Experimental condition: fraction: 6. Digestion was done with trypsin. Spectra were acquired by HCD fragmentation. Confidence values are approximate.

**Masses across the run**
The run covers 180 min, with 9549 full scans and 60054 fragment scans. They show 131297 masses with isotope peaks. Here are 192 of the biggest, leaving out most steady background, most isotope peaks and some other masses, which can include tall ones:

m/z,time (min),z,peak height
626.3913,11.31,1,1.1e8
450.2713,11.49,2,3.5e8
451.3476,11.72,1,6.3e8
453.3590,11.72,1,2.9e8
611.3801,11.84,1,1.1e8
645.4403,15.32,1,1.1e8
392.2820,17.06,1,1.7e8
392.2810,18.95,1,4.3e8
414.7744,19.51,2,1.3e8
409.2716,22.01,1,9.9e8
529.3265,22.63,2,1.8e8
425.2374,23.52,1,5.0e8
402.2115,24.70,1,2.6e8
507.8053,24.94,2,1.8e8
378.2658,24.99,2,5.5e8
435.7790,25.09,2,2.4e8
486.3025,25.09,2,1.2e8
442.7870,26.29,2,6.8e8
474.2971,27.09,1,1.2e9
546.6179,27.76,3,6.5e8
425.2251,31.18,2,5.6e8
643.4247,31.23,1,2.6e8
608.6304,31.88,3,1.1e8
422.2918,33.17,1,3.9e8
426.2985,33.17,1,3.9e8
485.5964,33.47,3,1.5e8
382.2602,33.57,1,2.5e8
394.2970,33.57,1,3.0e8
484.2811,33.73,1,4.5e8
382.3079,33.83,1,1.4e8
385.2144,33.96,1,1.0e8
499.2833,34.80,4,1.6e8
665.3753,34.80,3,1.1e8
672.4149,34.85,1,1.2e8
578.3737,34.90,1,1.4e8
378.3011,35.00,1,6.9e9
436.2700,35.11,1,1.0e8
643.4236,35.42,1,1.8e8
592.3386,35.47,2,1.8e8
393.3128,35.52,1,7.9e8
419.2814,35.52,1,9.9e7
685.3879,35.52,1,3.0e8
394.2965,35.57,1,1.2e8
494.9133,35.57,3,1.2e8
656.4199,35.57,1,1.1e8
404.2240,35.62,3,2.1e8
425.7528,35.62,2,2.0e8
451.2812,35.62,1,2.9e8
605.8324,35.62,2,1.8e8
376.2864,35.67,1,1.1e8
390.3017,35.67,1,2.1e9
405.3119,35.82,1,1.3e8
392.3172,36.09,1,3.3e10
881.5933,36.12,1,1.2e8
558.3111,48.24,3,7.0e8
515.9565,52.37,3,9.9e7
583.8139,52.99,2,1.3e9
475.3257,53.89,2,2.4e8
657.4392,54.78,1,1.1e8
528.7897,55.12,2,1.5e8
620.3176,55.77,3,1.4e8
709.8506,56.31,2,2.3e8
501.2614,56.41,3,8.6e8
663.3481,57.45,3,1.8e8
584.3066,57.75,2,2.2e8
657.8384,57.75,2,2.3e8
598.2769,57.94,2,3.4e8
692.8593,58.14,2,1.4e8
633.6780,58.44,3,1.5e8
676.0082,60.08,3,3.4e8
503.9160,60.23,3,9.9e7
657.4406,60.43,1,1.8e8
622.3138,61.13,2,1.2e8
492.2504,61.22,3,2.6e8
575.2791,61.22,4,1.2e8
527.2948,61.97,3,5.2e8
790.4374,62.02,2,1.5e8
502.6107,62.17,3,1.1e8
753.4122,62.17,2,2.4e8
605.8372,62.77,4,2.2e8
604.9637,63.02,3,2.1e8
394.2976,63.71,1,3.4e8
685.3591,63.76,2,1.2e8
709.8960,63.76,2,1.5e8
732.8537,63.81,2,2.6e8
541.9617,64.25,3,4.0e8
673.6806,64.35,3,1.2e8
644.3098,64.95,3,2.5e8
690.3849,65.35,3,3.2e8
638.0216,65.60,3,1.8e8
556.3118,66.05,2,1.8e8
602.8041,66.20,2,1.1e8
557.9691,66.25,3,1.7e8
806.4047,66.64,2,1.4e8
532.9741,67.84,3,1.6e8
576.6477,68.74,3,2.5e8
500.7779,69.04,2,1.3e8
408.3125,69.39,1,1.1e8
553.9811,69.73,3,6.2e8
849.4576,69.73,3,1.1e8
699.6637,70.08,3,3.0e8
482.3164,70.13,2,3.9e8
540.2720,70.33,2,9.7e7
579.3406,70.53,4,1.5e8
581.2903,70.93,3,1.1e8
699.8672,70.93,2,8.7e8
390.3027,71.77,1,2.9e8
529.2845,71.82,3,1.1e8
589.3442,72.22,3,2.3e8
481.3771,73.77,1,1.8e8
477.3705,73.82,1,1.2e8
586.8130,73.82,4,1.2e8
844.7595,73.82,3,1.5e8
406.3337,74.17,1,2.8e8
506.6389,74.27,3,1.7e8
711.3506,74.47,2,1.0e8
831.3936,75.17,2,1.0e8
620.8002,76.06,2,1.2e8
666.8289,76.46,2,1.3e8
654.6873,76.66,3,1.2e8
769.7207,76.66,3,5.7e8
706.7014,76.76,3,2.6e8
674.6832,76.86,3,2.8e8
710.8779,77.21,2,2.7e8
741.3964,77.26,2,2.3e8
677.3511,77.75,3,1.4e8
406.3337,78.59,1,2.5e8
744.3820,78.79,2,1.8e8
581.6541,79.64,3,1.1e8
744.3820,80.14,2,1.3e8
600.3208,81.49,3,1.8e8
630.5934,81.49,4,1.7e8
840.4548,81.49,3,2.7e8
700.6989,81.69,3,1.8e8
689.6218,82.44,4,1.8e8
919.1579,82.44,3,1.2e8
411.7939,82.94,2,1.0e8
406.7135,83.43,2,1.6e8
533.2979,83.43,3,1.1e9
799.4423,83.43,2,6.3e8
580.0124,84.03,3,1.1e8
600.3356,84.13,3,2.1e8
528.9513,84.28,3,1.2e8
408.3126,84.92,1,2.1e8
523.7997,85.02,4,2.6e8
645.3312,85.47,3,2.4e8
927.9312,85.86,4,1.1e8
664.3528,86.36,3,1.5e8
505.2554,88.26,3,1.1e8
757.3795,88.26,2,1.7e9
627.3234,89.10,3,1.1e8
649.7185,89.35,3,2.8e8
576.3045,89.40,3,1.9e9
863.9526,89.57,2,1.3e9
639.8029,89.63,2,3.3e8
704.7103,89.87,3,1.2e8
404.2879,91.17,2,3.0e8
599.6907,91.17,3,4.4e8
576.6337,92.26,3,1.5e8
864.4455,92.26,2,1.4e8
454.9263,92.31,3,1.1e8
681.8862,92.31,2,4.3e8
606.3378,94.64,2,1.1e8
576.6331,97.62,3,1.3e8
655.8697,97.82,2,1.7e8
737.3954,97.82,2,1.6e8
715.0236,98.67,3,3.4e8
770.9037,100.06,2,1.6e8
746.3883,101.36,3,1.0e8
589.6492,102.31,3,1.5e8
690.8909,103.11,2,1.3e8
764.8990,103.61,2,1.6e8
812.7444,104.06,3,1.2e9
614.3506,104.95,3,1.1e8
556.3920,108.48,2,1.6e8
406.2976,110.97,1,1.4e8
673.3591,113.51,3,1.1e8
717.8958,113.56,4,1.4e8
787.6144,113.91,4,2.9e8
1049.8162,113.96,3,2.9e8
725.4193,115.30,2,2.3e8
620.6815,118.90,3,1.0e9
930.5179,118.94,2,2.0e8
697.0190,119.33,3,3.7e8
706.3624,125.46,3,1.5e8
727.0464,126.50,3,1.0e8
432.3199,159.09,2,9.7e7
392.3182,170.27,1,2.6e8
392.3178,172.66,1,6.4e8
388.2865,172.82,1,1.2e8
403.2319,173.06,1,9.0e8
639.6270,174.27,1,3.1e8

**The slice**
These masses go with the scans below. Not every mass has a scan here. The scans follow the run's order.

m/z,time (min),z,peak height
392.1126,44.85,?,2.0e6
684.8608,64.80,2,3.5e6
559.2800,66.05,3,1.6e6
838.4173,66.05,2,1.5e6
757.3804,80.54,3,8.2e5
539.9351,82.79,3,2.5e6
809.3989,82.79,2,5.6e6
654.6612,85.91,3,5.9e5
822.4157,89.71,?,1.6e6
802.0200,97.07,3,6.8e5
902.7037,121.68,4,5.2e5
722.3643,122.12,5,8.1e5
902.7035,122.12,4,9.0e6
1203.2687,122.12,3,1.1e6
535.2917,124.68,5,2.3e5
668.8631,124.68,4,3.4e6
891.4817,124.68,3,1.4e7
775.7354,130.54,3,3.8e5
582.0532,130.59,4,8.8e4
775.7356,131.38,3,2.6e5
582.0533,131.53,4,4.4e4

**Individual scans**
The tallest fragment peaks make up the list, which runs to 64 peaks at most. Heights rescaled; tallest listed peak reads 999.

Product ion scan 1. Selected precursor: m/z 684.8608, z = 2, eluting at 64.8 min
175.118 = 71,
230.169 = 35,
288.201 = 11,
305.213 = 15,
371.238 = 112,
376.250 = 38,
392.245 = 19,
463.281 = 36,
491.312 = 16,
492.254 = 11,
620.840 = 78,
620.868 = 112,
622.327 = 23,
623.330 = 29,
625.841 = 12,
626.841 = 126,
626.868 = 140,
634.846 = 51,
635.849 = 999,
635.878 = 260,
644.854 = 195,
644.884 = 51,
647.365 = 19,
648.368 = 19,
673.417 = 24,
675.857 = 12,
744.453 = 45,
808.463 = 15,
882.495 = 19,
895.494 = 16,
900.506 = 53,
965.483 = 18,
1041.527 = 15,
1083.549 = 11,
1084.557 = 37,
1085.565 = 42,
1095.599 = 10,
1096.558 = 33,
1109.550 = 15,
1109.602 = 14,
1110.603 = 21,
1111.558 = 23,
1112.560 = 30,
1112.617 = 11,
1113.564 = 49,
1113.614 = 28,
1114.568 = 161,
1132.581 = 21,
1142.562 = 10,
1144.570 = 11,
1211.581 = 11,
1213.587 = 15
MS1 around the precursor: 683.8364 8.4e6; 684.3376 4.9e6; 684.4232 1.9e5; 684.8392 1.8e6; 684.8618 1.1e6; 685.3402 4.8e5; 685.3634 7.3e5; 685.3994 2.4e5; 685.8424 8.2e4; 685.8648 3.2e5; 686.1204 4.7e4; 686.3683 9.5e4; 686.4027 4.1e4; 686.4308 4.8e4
Sequences that fit:
* [+304.2071]-ASPLASS[+79.9663]PVR 85%
* [+304.2071]-ASPLAS[+79.9663]SPVR 10%
What each peak is, taking the likeliest candidate: 175.118 is y1; 371.238 is y3; 376.250 is b1; 463.281 is b2; 673.417 is b4; 744.453 is b5; 808.463 is y8-H3PO4; 895.494 is y9-H3PO4; 900.506 is b7-H3PO4; 635.878 is precursor-H3PO4 2+; 675.857 is precursor-H2O 2+; 305.213 is whole tag

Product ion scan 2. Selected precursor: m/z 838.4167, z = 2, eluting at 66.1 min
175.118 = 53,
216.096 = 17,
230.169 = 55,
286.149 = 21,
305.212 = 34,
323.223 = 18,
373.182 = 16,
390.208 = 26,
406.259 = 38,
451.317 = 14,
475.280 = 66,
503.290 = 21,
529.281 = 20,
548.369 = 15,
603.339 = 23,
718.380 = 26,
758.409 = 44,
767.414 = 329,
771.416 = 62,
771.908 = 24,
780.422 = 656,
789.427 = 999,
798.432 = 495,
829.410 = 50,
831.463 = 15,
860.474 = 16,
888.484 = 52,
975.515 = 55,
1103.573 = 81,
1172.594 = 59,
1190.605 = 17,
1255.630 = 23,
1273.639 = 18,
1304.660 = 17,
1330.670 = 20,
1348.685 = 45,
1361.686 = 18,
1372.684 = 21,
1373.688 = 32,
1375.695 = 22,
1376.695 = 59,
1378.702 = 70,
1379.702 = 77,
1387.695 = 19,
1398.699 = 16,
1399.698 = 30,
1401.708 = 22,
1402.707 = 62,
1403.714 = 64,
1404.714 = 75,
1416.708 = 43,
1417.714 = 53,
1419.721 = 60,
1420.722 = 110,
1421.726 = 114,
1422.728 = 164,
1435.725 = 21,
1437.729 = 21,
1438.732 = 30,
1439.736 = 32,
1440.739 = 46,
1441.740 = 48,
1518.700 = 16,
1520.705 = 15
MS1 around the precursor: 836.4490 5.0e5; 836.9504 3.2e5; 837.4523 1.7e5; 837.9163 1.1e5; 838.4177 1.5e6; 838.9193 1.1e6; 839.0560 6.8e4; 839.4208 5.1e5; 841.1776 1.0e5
Sequences that fit:
* [+304.2071]-TS[+79.9663]QSGLNTLSQR 90%
* [+304.2071]-T[+79.9663]SQSGLNTLSQR 5%
What each peak is, taking the likeliest candidate: 175.118 is y1; 390.208 is y3; 503.290 is y4; 718.380 is y6; 831.463 is y7; 888.484 is y8; 975.515 is y9; 1103.573 is y10; 406.259 is b1; 286.149 is y2-NH3; 373.182 is y3-NH3; 1172.594 is y11-H3PO4; 475.280 is b2-H3PO4; 603.339 is b3-H3PO4; 860.474 is b6-H3PO4; 789.427 is precursor-H3PO4 2+; 829.410 is precursor-H2O 2+; 305.212 is whole tag

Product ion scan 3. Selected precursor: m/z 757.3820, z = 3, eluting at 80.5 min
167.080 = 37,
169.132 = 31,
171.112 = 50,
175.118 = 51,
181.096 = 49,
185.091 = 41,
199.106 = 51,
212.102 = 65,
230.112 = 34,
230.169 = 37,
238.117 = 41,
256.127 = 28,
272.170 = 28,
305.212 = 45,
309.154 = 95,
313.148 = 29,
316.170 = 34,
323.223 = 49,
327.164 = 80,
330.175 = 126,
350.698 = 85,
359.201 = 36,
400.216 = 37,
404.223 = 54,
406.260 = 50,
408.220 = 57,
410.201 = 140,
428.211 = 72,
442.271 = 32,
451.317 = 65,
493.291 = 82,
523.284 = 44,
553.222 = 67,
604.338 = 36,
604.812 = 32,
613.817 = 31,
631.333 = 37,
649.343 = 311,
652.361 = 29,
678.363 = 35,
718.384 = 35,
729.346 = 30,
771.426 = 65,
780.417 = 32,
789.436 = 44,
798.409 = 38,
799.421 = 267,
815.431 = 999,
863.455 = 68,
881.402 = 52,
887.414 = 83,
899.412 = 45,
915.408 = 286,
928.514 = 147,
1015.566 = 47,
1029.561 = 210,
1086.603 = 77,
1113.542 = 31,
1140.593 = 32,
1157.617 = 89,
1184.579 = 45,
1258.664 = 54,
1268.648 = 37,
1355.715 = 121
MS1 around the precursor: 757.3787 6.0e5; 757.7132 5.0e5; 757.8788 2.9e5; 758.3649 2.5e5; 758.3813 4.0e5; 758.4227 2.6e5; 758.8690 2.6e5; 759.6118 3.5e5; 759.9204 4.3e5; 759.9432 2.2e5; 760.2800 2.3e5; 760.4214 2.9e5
Sequences that fit:
* [+304.2071]-TSSS[+79.9663]PAPTQTLPNSITQR 75%
* [+304.2071]-TSS[+79.9663]SPAPTQTLPNSITQR 20%
What each peak is, taking the likeliest candidate: 175.118 is y1; 404.223 is y3; 604.338 is y5; 718.384 is y6; 815.431 is y7; 408.220 is y7 2+; 928.514 is y8; 1029.561 is y9; 1157.617 is y10; 1258.664 is y11; 1355.715 is y12; 678.363 is y12 2+; 406.260 is b1; 493.291 is b2; 915.408 is b6; 798.409 is y7-NH3; 1140.593 is y10-NH3; 649.343 is b4-H3PO4; 887.414 is a6; 171.112 is internal PT-CO; 181.096 is internal PT-H2O; 199.106 is internal PT; 212.102 is internal PN; 230.112 is internal TQ; 309.154 is internal PTQ-H2O; 327.164 is internal PTQ; 428.211 is internal PTQT; 305.212 is whole tag

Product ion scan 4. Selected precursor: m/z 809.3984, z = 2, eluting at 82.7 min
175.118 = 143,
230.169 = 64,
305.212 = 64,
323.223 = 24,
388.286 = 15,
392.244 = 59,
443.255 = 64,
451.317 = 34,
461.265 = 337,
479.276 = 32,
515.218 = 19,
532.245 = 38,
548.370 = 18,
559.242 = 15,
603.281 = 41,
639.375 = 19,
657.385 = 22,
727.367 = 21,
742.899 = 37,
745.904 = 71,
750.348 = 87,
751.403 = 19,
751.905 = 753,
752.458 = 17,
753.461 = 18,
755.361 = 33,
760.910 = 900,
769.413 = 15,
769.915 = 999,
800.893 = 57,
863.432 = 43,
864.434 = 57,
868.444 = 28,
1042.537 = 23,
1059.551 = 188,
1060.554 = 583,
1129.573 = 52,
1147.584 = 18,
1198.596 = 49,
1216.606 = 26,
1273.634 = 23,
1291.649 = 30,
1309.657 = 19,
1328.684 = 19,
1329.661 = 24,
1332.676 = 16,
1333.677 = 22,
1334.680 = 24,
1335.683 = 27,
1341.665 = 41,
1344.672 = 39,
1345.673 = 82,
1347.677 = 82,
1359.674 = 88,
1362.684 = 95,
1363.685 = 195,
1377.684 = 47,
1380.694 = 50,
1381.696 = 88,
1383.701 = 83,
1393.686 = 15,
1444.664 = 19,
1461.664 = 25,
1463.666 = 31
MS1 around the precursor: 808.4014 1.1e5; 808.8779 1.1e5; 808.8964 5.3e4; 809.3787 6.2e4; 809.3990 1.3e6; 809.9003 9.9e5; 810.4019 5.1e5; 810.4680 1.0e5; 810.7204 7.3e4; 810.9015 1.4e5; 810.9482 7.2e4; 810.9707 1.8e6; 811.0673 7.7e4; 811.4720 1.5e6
Sequences that fit:
* [+304.2071]-SS[+79.9663]PVIFAGGQDR 98%
What each peak is: 175.118 is y1; 532.245 is y5; 603.281 is y6; 750.348 is y7; 863.432 is y8; 1059.551 is y10; 392.244 is b1; 559.242 is b2; 755.361 is b4; 868.444 is b5; 515.218 is y5-NH3; 461.265 is b2-H3PO4; 657.385 is b4-H3PO4; 727.367 is a4; 305.212 is whole tag

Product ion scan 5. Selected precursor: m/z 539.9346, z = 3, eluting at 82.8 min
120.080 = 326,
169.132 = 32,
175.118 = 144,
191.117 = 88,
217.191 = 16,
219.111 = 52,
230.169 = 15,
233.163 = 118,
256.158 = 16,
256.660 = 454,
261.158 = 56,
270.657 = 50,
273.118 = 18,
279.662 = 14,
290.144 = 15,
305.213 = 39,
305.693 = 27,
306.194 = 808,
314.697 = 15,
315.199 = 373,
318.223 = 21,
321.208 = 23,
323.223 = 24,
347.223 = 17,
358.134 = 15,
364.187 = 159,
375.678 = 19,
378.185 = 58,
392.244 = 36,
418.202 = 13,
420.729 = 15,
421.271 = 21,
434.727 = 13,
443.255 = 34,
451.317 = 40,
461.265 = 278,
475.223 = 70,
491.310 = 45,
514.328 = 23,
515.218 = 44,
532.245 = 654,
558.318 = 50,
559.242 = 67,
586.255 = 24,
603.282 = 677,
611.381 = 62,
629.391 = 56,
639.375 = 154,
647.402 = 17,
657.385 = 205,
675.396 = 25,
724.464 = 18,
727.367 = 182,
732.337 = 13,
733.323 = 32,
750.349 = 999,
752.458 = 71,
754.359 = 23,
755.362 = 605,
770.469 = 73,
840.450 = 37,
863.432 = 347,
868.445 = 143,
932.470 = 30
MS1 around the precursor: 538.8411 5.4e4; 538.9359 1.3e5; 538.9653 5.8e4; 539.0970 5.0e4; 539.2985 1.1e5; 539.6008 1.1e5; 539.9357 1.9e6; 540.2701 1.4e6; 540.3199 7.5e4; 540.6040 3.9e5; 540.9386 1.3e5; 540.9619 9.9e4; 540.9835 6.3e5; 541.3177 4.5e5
Same neutral mass as scan 4, at another charge and at about the same time. Recurring here: that scan's b2, b4, b5, y1, y5, y6, y7 and y8.
Sequences that fit:
* [+304.2071]-SS[+79.9663]PVIFAGGQDR 98%
What each peak is: 175.118 is y1; 290.144 is y2; 418.202 is y3; 475.223 is y4; 532.245 is y5; 603.282 is y6; 750.349 is y7; 375.678 is y7 2+; 863.432 is y8; 392.244 is b1; 559.242 is b2; 755.362 is b4; 868.445 is b5; 273.118 is y2-NH3; 515.218 is y5-NH3; 586.255 is y6-NH3; 732.337 is y7-H2O; 733.323 is y7-NH3; 461.265 is b2-H3PO4; 558.318 is b3-H3PO4; 657.385 is b4-H3PO4; 770.469 is b5-H3PO4; 727.367 is a4; 840.450 is a5; 191.117 is internal FA-CO; 219.111 is internal FA; 233.163 is internal IF-CO; 261.158 is internal IF; 358.134 is internal GGQD; 120.080 is imm F; 305.213 is whole tag

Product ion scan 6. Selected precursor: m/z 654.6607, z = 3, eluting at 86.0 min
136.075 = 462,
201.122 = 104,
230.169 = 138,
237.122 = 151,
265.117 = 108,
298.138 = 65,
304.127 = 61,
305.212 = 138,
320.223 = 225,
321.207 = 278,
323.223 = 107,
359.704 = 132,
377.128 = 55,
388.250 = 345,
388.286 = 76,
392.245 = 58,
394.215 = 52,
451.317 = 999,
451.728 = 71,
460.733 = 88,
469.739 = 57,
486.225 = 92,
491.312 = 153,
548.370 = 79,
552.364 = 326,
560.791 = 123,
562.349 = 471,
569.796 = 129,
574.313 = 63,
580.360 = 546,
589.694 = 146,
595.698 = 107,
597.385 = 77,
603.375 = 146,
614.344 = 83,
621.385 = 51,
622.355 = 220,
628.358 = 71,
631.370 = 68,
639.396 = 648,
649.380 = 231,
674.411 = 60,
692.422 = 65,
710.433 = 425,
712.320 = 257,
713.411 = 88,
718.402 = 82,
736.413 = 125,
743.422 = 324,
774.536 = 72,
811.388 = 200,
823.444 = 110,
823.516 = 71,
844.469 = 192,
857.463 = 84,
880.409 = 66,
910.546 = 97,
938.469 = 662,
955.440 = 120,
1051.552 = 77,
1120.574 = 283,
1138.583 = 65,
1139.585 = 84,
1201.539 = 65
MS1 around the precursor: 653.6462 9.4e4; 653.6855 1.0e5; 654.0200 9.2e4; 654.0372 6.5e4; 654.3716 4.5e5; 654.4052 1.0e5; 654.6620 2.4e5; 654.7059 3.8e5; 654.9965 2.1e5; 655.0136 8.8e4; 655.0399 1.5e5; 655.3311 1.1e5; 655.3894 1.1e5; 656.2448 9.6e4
Sequences that fit:
* [+304.2071]-T[+79.9663]PEVSGYTYEK[+304.2071] 99%
What each peak is: 451.317 is y1; 580.360 is y2; 743.422 is y3; 844.469 is y4; 486.225 is b1; 712.320 is b3; 811.388 is b4; 955.440 is b6; 562.349 is y2-H2O; 614.344 is b3-H3PO4; 713.411 is b4-H3PO4; 880.409 is b5-H2O; 857.463 is b6-H3PO4; 1201.539 is b8-H2O; 136.075 is imm Y; 305.212 is whole tag

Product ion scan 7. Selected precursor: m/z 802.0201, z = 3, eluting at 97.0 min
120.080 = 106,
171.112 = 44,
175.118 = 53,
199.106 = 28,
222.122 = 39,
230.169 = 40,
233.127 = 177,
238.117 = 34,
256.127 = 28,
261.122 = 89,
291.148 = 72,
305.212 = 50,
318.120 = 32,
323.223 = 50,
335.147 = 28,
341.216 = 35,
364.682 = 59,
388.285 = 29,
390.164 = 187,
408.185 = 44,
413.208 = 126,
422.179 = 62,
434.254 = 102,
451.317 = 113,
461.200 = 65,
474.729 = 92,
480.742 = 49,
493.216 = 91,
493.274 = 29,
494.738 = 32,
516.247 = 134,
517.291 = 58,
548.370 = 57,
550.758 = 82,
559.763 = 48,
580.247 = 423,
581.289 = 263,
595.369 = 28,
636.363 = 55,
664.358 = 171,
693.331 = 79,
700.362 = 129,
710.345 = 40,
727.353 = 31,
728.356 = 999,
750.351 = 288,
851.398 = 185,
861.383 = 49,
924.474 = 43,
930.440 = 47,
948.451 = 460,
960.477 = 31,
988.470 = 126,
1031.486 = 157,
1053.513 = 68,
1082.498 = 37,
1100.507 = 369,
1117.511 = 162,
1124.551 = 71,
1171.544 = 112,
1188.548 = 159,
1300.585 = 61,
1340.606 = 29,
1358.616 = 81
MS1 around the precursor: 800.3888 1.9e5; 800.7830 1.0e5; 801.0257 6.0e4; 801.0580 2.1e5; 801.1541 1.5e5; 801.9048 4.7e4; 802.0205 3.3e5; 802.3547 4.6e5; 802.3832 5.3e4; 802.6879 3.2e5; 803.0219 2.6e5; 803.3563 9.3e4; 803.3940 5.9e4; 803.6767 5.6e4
Sequences that fit:
* [+304.2071]-EM[+15.9949]FPYEAST[+79.9663]PTGISASC[+57.0215]R 98%
What each peak is: 175.118 is y1; 335.147 is y2; 422.179 is y3; 493.216 is y4; 580.247 is y5; 693.331 is y6; 750.351 is y7; 851.398 is y8; 948.451 is y9; 474.729 is y9 2+; 434.254 is b1; 581.289 is b2; 728.356 is b3; 988.470 is b5; 1117.511 is b6; 1188.548 is b7; 318.120 is y2-NH3; 930.440 is y9-H2O; 1031.486 is y10-H3PO4; 516.247 is y10-H3PO4 2+; 559.763 is y11-H3PO4 2+; 517.291 is b2-CH4SO; 664.358 is b3-CH4SO; 710.345 is b3-H2O; 924.474 is b5-CH4SO; 1053.513 is b6-CH4SO; 1124.551 is b7-CH4SO; 1358.616 is b9-H3PO4; 700.362 is a3; 960.477 is a5; 171.112 is internal GI; 199.106 is internal PT; 233.127 is internal PY-CO; 238.117 is internal PTG-H2O; 256.127 is internal PTG; 261.122 is internal PY; 390.164 is internal PYE; 461.200 is internal PYEA; 120.080 is imm F; 305.212 is whole tag

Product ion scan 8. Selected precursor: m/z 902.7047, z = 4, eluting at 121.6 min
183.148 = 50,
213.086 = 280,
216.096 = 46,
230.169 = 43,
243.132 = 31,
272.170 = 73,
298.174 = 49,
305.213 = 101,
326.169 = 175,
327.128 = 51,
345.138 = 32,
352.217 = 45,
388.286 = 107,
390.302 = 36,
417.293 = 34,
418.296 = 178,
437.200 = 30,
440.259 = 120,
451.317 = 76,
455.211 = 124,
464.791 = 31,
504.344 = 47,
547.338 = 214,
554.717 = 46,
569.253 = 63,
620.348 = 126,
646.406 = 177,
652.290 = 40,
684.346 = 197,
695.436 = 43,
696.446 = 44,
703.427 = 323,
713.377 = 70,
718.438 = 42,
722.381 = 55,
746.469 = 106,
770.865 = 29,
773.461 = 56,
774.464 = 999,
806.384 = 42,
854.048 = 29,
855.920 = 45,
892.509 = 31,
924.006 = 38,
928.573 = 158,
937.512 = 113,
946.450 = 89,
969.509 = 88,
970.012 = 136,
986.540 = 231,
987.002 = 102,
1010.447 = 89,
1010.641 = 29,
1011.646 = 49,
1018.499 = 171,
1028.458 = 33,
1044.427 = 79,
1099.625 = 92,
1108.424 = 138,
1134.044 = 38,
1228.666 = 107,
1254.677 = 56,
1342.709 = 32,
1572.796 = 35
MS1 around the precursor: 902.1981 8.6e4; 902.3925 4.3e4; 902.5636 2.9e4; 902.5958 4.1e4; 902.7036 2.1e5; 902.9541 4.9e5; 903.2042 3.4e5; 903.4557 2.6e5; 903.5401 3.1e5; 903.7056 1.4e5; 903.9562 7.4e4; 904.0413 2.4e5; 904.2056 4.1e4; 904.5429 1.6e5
Sequences that fit:
* [+304.2071]-IEVGAPDLENTEPIDVAK[+304.2071]PC[+57.0215]S[+79.9663]PM[+15.9949]PAPR 99%
What each peak is: 272.170 is y2; 440.259 is y4; 684.346 is y6; 1108.424 is y9; 554.717 is y9 2+; 770.865 is y10 2+; 806.384 is y11 2+; 855.920 is y12 2+; 1018.499 is y15 2+; 418.296 is b1; 547.338 is b2; 646.406 is b3; 703.427 is b4; 774.464 is b5; 986.540 is b7; 1099.625 is b8; 1228.666 is b9; 1342.709 is b10; 1572.796 is b12; 620.348 is y6-CH4SO; 1010.447 is y9-H3PO4; 1044.427 is y9-CH4SO; 969.509 is y15-H3PO4 2+; 390.302 is a1; 746.469 is a5; 213.086 is internal PD; 216.096 is internal NT; 243.132 is internal LE; 326.169 is internal PDL; 327.128 is internal ENT-H2O; 345.138 is internal ENT; 455.211 is internal PDLE; 504.344 is internal AK[+304.2071]; 569.253 is internal PDLEN; 718.438 is internal DVAK[+304.2071]; 928.573 is internal PIDVAK[+304.2071]; 305.213 is whole tag; 970.012 is y15-H3PO4 2+ iso1

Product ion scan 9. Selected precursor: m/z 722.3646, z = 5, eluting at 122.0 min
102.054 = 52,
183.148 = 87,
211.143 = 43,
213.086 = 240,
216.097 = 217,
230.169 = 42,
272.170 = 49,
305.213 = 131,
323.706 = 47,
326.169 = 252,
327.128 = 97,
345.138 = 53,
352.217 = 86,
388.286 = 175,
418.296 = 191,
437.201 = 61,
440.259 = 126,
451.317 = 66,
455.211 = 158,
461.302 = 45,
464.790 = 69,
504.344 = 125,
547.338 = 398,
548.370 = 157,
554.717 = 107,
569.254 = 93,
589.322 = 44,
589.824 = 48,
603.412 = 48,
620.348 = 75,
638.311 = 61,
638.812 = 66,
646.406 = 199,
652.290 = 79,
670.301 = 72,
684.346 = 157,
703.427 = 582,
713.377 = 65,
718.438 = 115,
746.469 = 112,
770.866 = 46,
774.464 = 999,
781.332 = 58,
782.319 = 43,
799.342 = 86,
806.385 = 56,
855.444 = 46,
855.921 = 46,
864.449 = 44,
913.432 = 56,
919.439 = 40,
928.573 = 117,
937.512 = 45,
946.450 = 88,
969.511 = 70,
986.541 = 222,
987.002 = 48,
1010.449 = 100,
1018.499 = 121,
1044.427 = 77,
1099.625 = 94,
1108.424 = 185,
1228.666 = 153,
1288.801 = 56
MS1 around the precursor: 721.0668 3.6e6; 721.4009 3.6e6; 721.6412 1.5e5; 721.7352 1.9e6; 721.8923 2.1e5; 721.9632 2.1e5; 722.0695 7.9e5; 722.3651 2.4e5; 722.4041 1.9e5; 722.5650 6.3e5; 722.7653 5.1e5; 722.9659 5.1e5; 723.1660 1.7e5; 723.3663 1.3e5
The same neutral mass as scan 8, at another charge and at about the same time. The peaks in common include that scan's y4, y6, y9, y9 2+, y10 2+, y11 2+, y12 2+ and y15 2+.
Sequences that fit:
* [+304.2071]-IEVGAPDLENTEPIDVAK[+304.2071]PC[+57.0215]S[+79.9663]PM[+15.9949]PAPR 99%
What each peak is: 272.170 is y2; 440.259 is y4; 684.346 is y6; 1108.424 is y9; 554.717 is y9 2+; 770.866 is y10 2+; 806.385 is y11 2+; 855.921 is y12 2+; 913.432 is y13 2+; 1018.499 is y15 2+; 418.296 is b1; 547.338 is b2; 646.406 is b3; 703.427 is b4; 774.464 is b5; 986.541 is b7; 1099.625 is b8; 1228.666 is b9; 620.348 is y6-CH4SO; 1010.449 is y9-H3PO4; 1044.427 is y9-CH4SO; 864.449 is y13-H3PO4 2+; 969.511 is y15-H3PO4 2+; 746.469 is a5; 183.148 is internal PI-CO; 211.143 is internal PI; 213.086 is internal PD; 216.097 is internal NT; 326.169 is internal PDL; 327.128 is internal ENT-H2O; 345.138 is internal ENT; 455.211 is internal PDLE; 504.344 is internal AK[+304.2071]; 569.254 is internal PDLEN; 603.412 is internal VAK[+304.2071]; 670.301 is internal PDLENT; 718.438 is internal DVAK[+304.2071]; 928.573 is internal PIDVAK[+304.2071]; 102.054 is imm E; 305.213 is whole tag

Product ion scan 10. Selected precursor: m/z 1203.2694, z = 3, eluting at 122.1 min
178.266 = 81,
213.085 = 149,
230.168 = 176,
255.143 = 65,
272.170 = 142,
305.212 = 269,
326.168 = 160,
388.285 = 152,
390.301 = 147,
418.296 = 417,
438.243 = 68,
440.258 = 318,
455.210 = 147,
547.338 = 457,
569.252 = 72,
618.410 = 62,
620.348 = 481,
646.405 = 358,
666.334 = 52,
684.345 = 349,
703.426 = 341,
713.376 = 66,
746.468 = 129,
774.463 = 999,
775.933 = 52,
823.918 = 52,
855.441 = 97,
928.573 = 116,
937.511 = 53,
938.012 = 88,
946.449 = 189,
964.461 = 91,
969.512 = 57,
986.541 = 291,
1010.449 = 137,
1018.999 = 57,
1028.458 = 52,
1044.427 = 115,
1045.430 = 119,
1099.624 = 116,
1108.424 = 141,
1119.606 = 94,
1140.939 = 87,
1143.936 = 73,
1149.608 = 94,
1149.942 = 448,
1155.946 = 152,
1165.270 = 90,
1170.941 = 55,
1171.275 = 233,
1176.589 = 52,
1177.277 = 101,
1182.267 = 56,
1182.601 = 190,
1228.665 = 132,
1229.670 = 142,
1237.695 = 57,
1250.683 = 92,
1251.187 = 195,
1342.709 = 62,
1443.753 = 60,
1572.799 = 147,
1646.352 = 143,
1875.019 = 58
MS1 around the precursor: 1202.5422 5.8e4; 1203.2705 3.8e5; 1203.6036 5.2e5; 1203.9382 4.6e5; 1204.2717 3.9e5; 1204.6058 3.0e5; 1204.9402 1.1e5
Same neutral mass as scan 9, in a different charge state and at about the same time. Shared peaks include that scan's b5, b7, b8, b9, y2, y4, y6 and y9.
Sequences that fit:
* [+304.2071]-IEVGAPDLENTEPIDVAK[+304.2071]PC[+57.0215]S[+79.9663]PM[+15.9949]PAPR 99%
What each peak is: 272.170 is y2; 440.258 is y4; 684.345 is y6; 1108.424 is y9; 418.296 is b1; 547.338 is b2; 646.405 is b3; 703.426 is b4; 774.463 is b5; 986.541 is b7; 1099.624 is b8; 1228.665 is b9; 1342.709 is b10; 1443.753 is b11; 1572.799 is b12; 1250.683 is b18 2+; 255.143 is y2-NH3; 620.348 is y6-CH4SO; 1010.449 is y9-H3PO4; 1044.427 is y9-CH4SO; 969.512 is y15-H3PO4 2+; 390.301 is a1; 618.410 is a3; 746.468 is a5; 213.085 is internal PD; 326.168 is internal PDL; 455.210 is internal PDLE; 569.252 is internal PDLEN; 928.573 is internal PIDVAK[+304.2071]; 305.212 is whole tag; 1045.430 is y9-CH4SO iso1; 1229.670 is b9 iso1; 1251.187 is b18 2+ iso1

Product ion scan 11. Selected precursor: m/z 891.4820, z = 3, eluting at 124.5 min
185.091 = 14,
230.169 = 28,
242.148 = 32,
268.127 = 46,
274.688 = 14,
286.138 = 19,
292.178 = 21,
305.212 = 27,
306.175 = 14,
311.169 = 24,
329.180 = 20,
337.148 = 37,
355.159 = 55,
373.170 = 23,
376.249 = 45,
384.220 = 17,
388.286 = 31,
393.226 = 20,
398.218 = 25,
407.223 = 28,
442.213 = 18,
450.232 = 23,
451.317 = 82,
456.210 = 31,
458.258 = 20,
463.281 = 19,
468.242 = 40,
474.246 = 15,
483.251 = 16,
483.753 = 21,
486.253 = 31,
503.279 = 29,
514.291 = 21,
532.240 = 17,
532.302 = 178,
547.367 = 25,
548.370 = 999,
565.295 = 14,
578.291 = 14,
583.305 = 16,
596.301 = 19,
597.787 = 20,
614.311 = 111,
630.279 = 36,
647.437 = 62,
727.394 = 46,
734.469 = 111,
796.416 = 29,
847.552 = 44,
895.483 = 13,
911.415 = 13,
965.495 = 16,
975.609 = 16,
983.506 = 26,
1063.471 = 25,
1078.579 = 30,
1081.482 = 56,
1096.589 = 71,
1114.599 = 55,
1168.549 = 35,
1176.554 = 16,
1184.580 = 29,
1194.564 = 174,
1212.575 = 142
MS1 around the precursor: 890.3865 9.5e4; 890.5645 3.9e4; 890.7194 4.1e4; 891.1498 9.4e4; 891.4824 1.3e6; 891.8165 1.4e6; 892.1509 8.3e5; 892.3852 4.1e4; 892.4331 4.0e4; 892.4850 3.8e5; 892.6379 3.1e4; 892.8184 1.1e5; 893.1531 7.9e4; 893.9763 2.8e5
Sequences that fit:
* [+304.2071]-ASS[+79.9663]PPSSTIPSTSLQLSVPK[+304.2071] 98%
What each peak is: 451.317 is y1; 548.370 is y2; 274.688 is y2 2+; 647.437 is y3; 734.469 is y4; 847.552 is y5; 975.609 is y6; 376.249 is b1; 463.281 is b2; 630.279 is b3; 911.415 is b6; 1212.575 is b9; 532.302 is b3-H3PO4; 1081.482 is b8-H2O; 1114.599 is b9-H3PO4; 1194.564 is b9-H2O; 1184.580 is a9; 185.091 is internal PS; 242.148 is internal LQ; 268.127 is internal PST-H2O; 286.138 is internal PST; 311.169 is internal SLQ-H2O; 329.180 is internal SLQ; 373.170 is internal PSST; 486.253 is internal PSSTI; 583.305 is internal PPSSTI; 614.311 is internal PSTSLQ; 305.212 is whole tag

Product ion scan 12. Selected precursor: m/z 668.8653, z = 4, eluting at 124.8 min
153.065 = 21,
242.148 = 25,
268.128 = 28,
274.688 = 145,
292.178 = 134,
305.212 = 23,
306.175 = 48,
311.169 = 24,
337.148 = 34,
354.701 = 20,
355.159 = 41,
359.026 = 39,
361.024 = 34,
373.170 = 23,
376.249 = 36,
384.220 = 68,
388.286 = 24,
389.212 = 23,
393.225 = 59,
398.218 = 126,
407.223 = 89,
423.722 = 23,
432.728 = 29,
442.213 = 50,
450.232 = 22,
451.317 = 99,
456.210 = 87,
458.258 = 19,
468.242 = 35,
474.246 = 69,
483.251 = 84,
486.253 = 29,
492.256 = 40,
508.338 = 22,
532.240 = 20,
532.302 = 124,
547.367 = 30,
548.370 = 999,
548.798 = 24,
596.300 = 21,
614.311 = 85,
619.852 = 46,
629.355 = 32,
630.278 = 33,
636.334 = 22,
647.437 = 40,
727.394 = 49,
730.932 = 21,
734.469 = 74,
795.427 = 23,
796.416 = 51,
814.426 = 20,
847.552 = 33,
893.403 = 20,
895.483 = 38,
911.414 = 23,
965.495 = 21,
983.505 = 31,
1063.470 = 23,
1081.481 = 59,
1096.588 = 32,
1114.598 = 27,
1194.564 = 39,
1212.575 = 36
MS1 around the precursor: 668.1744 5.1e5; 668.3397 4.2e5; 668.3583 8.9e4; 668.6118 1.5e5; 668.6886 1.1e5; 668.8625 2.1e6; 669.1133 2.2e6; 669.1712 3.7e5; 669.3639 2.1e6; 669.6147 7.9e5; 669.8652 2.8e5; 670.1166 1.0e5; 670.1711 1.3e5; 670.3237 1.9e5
The same neutral mass as scan 11, in a different charge state and at about the same time. Recurring here: scan 11's b6, b9, y1, y2, y2 2+, y3, y4 and y5.
Sequences that fit:
* [+304.2071]-ASS[+79.9663]PPSSTIPSTSLQLSVPK[+304.2071] 80%
* [+304.2071]-AS[+79.9663]SPPSSTIPSTSLQLSVPK[+304.2071] 15%
What each peak is, taking the likeliest candidate: 451.317 is y1; 548.370 is y2; 274.688 is y2 2+; 647.437 is y3; 734.469 is y4; 847.552 is y5; 730.932 is y11 2+; 376.249 is b1; 630.278 is b3; 911.414 is b6; 1212.575 is b9; 532.302 is b3-H3PO4; 629.355 is b4-H3PO4; 893.403 is b6-H2O; 1081.481 is b8-H2O; 1114.598 is b9-H3PO4; 1194.564 is b9-H2O; 242.148 is internal LQ; 373.170 is internal PSST; 486.253 is internal PSSTI; 614.311 is internal PSTSLQ; 305.212 is whole tag

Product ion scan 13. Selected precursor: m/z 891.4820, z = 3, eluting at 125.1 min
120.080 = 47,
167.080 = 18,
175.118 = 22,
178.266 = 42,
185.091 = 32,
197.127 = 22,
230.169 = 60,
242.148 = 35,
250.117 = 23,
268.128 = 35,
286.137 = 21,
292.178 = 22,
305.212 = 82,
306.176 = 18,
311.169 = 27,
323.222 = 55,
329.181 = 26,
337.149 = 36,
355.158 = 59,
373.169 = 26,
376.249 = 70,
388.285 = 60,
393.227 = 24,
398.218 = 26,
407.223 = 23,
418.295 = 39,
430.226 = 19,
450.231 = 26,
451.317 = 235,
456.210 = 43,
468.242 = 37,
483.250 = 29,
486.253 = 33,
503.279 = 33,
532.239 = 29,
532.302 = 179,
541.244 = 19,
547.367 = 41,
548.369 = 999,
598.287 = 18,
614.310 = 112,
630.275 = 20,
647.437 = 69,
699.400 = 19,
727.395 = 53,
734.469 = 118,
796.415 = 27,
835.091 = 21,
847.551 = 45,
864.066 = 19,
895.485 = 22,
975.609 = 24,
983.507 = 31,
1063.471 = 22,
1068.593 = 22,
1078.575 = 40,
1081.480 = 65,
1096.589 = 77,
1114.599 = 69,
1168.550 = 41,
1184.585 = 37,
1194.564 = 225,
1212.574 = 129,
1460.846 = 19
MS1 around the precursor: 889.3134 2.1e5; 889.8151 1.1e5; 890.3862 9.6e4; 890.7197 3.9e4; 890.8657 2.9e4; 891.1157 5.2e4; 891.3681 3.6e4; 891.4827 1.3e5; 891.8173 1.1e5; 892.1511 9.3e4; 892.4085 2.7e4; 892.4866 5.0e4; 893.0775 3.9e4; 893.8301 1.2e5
Same precursor as scan 11. Recurring here: that scan's b3, b9, y1, y2, y3, y4, y5 and y6.
Sequences that fit:
* [+304.2071]-ASS[+79.9663]PPSSTIPSTSLQLSVPK[+304.2071] 80%
* [+304.2071]-AS[+79.9663]SPPSSTIPSTSLQLSVPK[+304.2071] 10%
What each peak is, taking the likeliest candidate: 451.317 is y1; 548.369 is y2; 647.437 is y3; 734.469 is y4; 847.551 is y5; 975.609 is y6; 1460.846 is y11; 376.249 is b1; 630.275 is b3; 1212.574 is b9; 532.302 is b3-H3PO4; 1081.480 is b8-H2O; 1114.599 is b9-H3PO4; 1194.564 is b9-H2O; 1184.585 is a9; 167.080 is internal PS-H2O; 185.091 is internal PS; 197.127 is internal VP; 242.148 is internal LQ; 268.128 is internal PST-H2O; 286.137 is internal PST; 311.169 is internal SLQ-H2O; 329.181 is internal SLQ; 373.169 is internal PSST; 430.226 is internal TSLQ; 486.253 is internal PSSTI; 614.310 is internal PSTSLQ; 305.212 is whole tag

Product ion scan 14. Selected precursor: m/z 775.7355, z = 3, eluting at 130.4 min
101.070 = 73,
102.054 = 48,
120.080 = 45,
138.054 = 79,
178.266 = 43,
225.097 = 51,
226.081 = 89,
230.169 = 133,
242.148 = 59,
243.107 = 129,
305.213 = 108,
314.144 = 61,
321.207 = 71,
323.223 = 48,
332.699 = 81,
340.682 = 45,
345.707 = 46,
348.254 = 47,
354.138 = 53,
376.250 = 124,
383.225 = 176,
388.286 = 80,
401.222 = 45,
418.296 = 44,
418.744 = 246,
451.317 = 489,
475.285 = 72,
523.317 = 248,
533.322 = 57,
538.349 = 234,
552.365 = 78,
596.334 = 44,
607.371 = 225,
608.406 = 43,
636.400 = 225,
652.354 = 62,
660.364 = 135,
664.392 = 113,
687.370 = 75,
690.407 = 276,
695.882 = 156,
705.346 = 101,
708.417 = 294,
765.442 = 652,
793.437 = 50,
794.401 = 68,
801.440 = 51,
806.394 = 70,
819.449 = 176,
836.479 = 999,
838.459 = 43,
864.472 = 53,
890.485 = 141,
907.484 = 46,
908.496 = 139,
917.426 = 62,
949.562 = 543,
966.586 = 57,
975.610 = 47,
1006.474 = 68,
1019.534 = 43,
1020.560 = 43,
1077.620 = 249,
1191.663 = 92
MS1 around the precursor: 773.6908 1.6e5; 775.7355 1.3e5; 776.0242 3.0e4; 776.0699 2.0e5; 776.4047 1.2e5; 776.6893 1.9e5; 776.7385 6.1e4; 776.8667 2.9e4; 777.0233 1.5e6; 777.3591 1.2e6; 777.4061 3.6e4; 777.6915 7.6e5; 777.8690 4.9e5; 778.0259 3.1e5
Sequences that fit:
* [+304.2071]-AFLEALQNQAETS[+79.9663]SK[+304.2071] 95%
What each peak is: 451.317 is y1; 538.349 is y2; 705.346 is y3; 806.394 is y4; 1006.474 is y6; 376.250 is b1; 523.317 is b2; 636.400 is b3; 765.442 is b4; 836.479 is b5; 949.562 is b6; 1077.620 is b7; 1191.663 is b8; 607.371 is y3-H3PO4; 708.417 is y4-H3PO4; 917.426 is y5-H2O; 908.496 is y6-H3PO4; 348.254 is a1; 608.406 is a3; 242.148 is internal LQ; 243.107 is internal QN; 314.144 is internal NQA; 101.070 is imm Q; 102.054 is imm E; 120.080 is imm F; 305.213 is whole tag

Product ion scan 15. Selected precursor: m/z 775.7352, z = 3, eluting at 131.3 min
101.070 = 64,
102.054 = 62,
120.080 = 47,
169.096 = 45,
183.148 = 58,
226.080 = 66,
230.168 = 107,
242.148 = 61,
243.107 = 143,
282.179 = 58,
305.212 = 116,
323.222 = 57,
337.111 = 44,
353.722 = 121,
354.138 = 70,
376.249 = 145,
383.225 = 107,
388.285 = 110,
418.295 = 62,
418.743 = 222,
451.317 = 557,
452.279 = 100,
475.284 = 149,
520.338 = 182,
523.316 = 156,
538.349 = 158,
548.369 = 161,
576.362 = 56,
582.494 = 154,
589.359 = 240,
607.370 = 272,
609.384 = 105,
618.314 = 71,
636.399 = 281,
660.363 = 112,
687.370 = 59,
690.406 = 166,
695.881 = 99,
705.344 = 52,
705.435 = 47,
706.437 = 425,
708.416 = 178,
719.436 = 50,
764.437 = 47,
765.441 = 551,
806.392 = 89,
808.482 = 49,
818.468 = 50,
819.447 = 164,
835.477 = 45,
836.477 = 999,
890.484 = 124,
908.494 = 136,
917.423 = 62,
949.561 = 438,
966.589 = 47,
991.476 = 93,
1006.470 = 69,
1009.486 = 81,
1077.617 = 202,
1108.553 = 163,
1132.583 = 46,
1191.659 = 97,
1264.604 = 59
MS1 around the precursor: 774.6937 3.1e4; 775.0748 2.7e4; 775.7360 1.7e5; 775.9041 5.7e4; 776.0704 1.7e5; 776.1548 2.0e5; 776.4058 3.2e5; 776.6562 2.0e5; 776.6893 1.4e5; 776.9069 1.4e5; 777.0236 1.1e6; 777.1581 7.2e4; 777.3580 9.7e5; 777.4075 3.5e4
The same precursor as scan 14. A modification may sit on another residue here, which would move the fragments between the two sites. The peaks in common include scan 14's b5, b6, b7, b8, y1, y3, y4 and y6.
Sequences that fit:
* [+304.2071]-AFLEALQNQAETSS[+79.9663]K[+304.2071] 65%
* [+304.2071]-AFLEALQNQAETS[+79.9663]SK[+304.2071] 30%
What each peak is, taking the likeliest candidate: 451.317 is y1; 618.314 is y2; 705.344 is y3; 806.392 is y4; 1006.470 is y6; 376.249 is b1; 523.316 is b2; 636.399 is b3; 765.441 is b4; 836.477 is b5; 949.561 is b6; 1077.617 is b7; 1191.659 is b8; 520.338 is y2-H3PO4; 607.370 is y3-H3PO4; 708.416 is y4-H3PO4; 917.423 is y5-H2O; 908.494 is y6-H3PO4; 818.468 is b5-H2O; 808.482 is a5; 242.148 is internal LQ; 243.107 is internal QN; 101.070 is imm Q; 102.054 is imm E; 120.080 is imm F; 305.212 is whole tag

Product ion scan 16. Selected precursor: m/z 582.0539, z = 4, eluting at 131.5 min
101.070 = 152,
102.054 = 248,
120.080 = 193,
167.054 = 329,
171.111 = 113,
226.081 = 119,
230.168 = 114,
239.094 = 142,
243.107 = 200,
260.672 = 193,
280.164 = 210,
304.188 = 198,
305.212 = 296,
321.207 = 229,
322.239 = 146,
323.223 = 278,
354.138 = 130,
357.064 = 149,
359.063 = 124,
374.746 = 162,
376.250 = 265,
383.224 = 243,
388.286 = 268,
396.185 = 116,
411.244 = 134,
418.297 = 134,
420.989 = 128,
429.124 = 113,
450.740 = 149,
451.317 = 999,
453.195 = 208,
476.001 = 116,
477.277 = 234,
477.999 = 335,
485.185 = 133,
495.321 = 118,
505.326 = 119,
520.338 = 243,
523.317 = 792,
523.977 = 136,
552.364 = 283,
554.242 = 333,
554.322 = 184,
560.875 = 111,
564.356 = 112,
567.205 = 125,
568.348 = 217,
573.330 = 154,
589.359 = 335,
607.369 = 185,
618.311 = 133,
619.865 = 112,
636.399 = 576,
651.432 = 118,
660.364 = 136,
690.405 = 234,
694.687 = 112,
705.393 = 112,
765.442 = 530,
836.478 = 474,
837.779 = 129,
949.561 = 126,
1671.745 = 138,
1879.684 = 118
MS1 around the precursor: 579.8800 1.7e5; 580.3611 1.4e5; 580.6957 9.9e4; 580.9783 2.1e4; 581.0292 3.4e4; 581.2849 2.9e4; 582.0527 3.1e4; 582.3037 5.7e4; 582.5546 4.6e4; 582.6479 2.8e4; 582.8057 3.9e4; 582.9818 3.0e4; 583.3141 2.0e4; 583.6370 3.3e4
The same neutral mass as scan 14, at another charge. A modification may sit on another residue here, which would move the fragments between the two sites. The peaks in common include that scan's b1, b2, b3, b4, b5, b6 and y1.
Sequences that fit:
* [+304.2071]-AFLEALQNQAETSS[+79.9663]K[+304.2071] 99%
What each peak is: 451.317 is y1; 618.311 is y2; 376.250 is b1; 523.317 is b2; 636.399 is b3; 765.442 is b4; 836.478 is b5; 949.561 is b6; 520.338 is y2-H3PO4; 260.672 is y2-H3PO4 2+; 607.369 is y3-H3PO4; 304.188 is y3-H3PO4 2+; 495.321 is a2; 101.070 is imm Q; 102.054 is imm E; 120.080 is imm F; 305.212 is whole tag

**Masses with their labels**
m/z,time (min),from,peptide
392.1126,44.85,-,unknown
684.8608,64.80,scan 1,[+304.2071]-ASPLASS[+79.9663]PVR (site uncertain)
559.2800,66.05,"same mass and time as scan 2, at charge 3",[+304.2071]-TS[+79.9663]QSGLNTLSQR (site uncertain)
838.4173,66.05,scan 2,[+304.2071]-TS[+79.9663]QSGLNTLSQR (site uncertain)
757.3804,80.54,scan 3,[+304.2071]-TSSS[+79.9663]PAPTQTLPNSITQR (site uncertain)
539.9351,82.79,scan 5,[+304.2071]-SS[+79.9663]PVIFAGGQDR
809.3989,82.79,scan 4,[+304.2071]-SS[+79.9663]PVIFAGGQDR
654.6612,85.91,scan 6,[+304.2071]-T[+79.9663]PEVSGYTYEK[+304.2071]
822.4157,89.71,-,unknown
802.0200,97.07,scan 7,[+304.2071]-EM[+15.9949]FPYEAST[+79.9663]PTGISASC[+57.0215]R
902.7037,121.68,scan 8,[+304.2071]-IEVGAPDLENTEPIDVAK[+304.2071]PC[+57.0215]S[+79.9663]PM[+15.9949]PAPR
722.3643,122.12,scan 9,[+304.2071]-IEVGAPDLENTEPIDVAK[+304.2071]PC[+57.0215]S[+79.9663]PM[+15.9949]PAPR
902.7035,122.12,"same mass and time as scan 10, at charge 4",[+304.2071]-IEVGAPDLENTEPIDVAK[+304.2071]PC[+57.0215]S[+79.9663]PM[+15.9949]PAPR
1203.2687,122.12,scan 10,[+304.2071]-IEVGAPDLENTEPIDVAK[+304.2071]PC[+57.0215]S[+79.9663]PM[+15.9949]PAPR
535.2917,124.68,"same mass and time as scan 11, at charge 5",[+304.2071]-ASS[+79.9663]PPSSTIPSTSLQLSVPK[+304.2071]
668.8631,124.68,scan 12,[+304.2071]-ASS[+79.9663]PPSSTIPSTSLQLSVPK[+304.2071] (site uncertain)
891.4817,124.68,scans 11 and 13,[+304.2071]-ASS[+79.9663]PPSSTIPSTSLQLSVPK[+304.2071]
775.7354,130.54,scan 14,[+304.2071]-AFLEALQNQAETS[+79.9663]SK[+304.2071]
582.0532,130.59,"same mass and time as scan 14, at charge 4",[+304.2071]-AFLEALQNQAETS[+79.9663]SK[+304.2071]
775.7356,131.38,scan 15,[+304.2071]-AFLEALQNQAETSS[+79.9663]K[+304.2071] (site uncertain)
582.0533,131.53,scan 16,[+304.2071]-AFLEALQNQAETSS[+79.9663]K[+304.2071]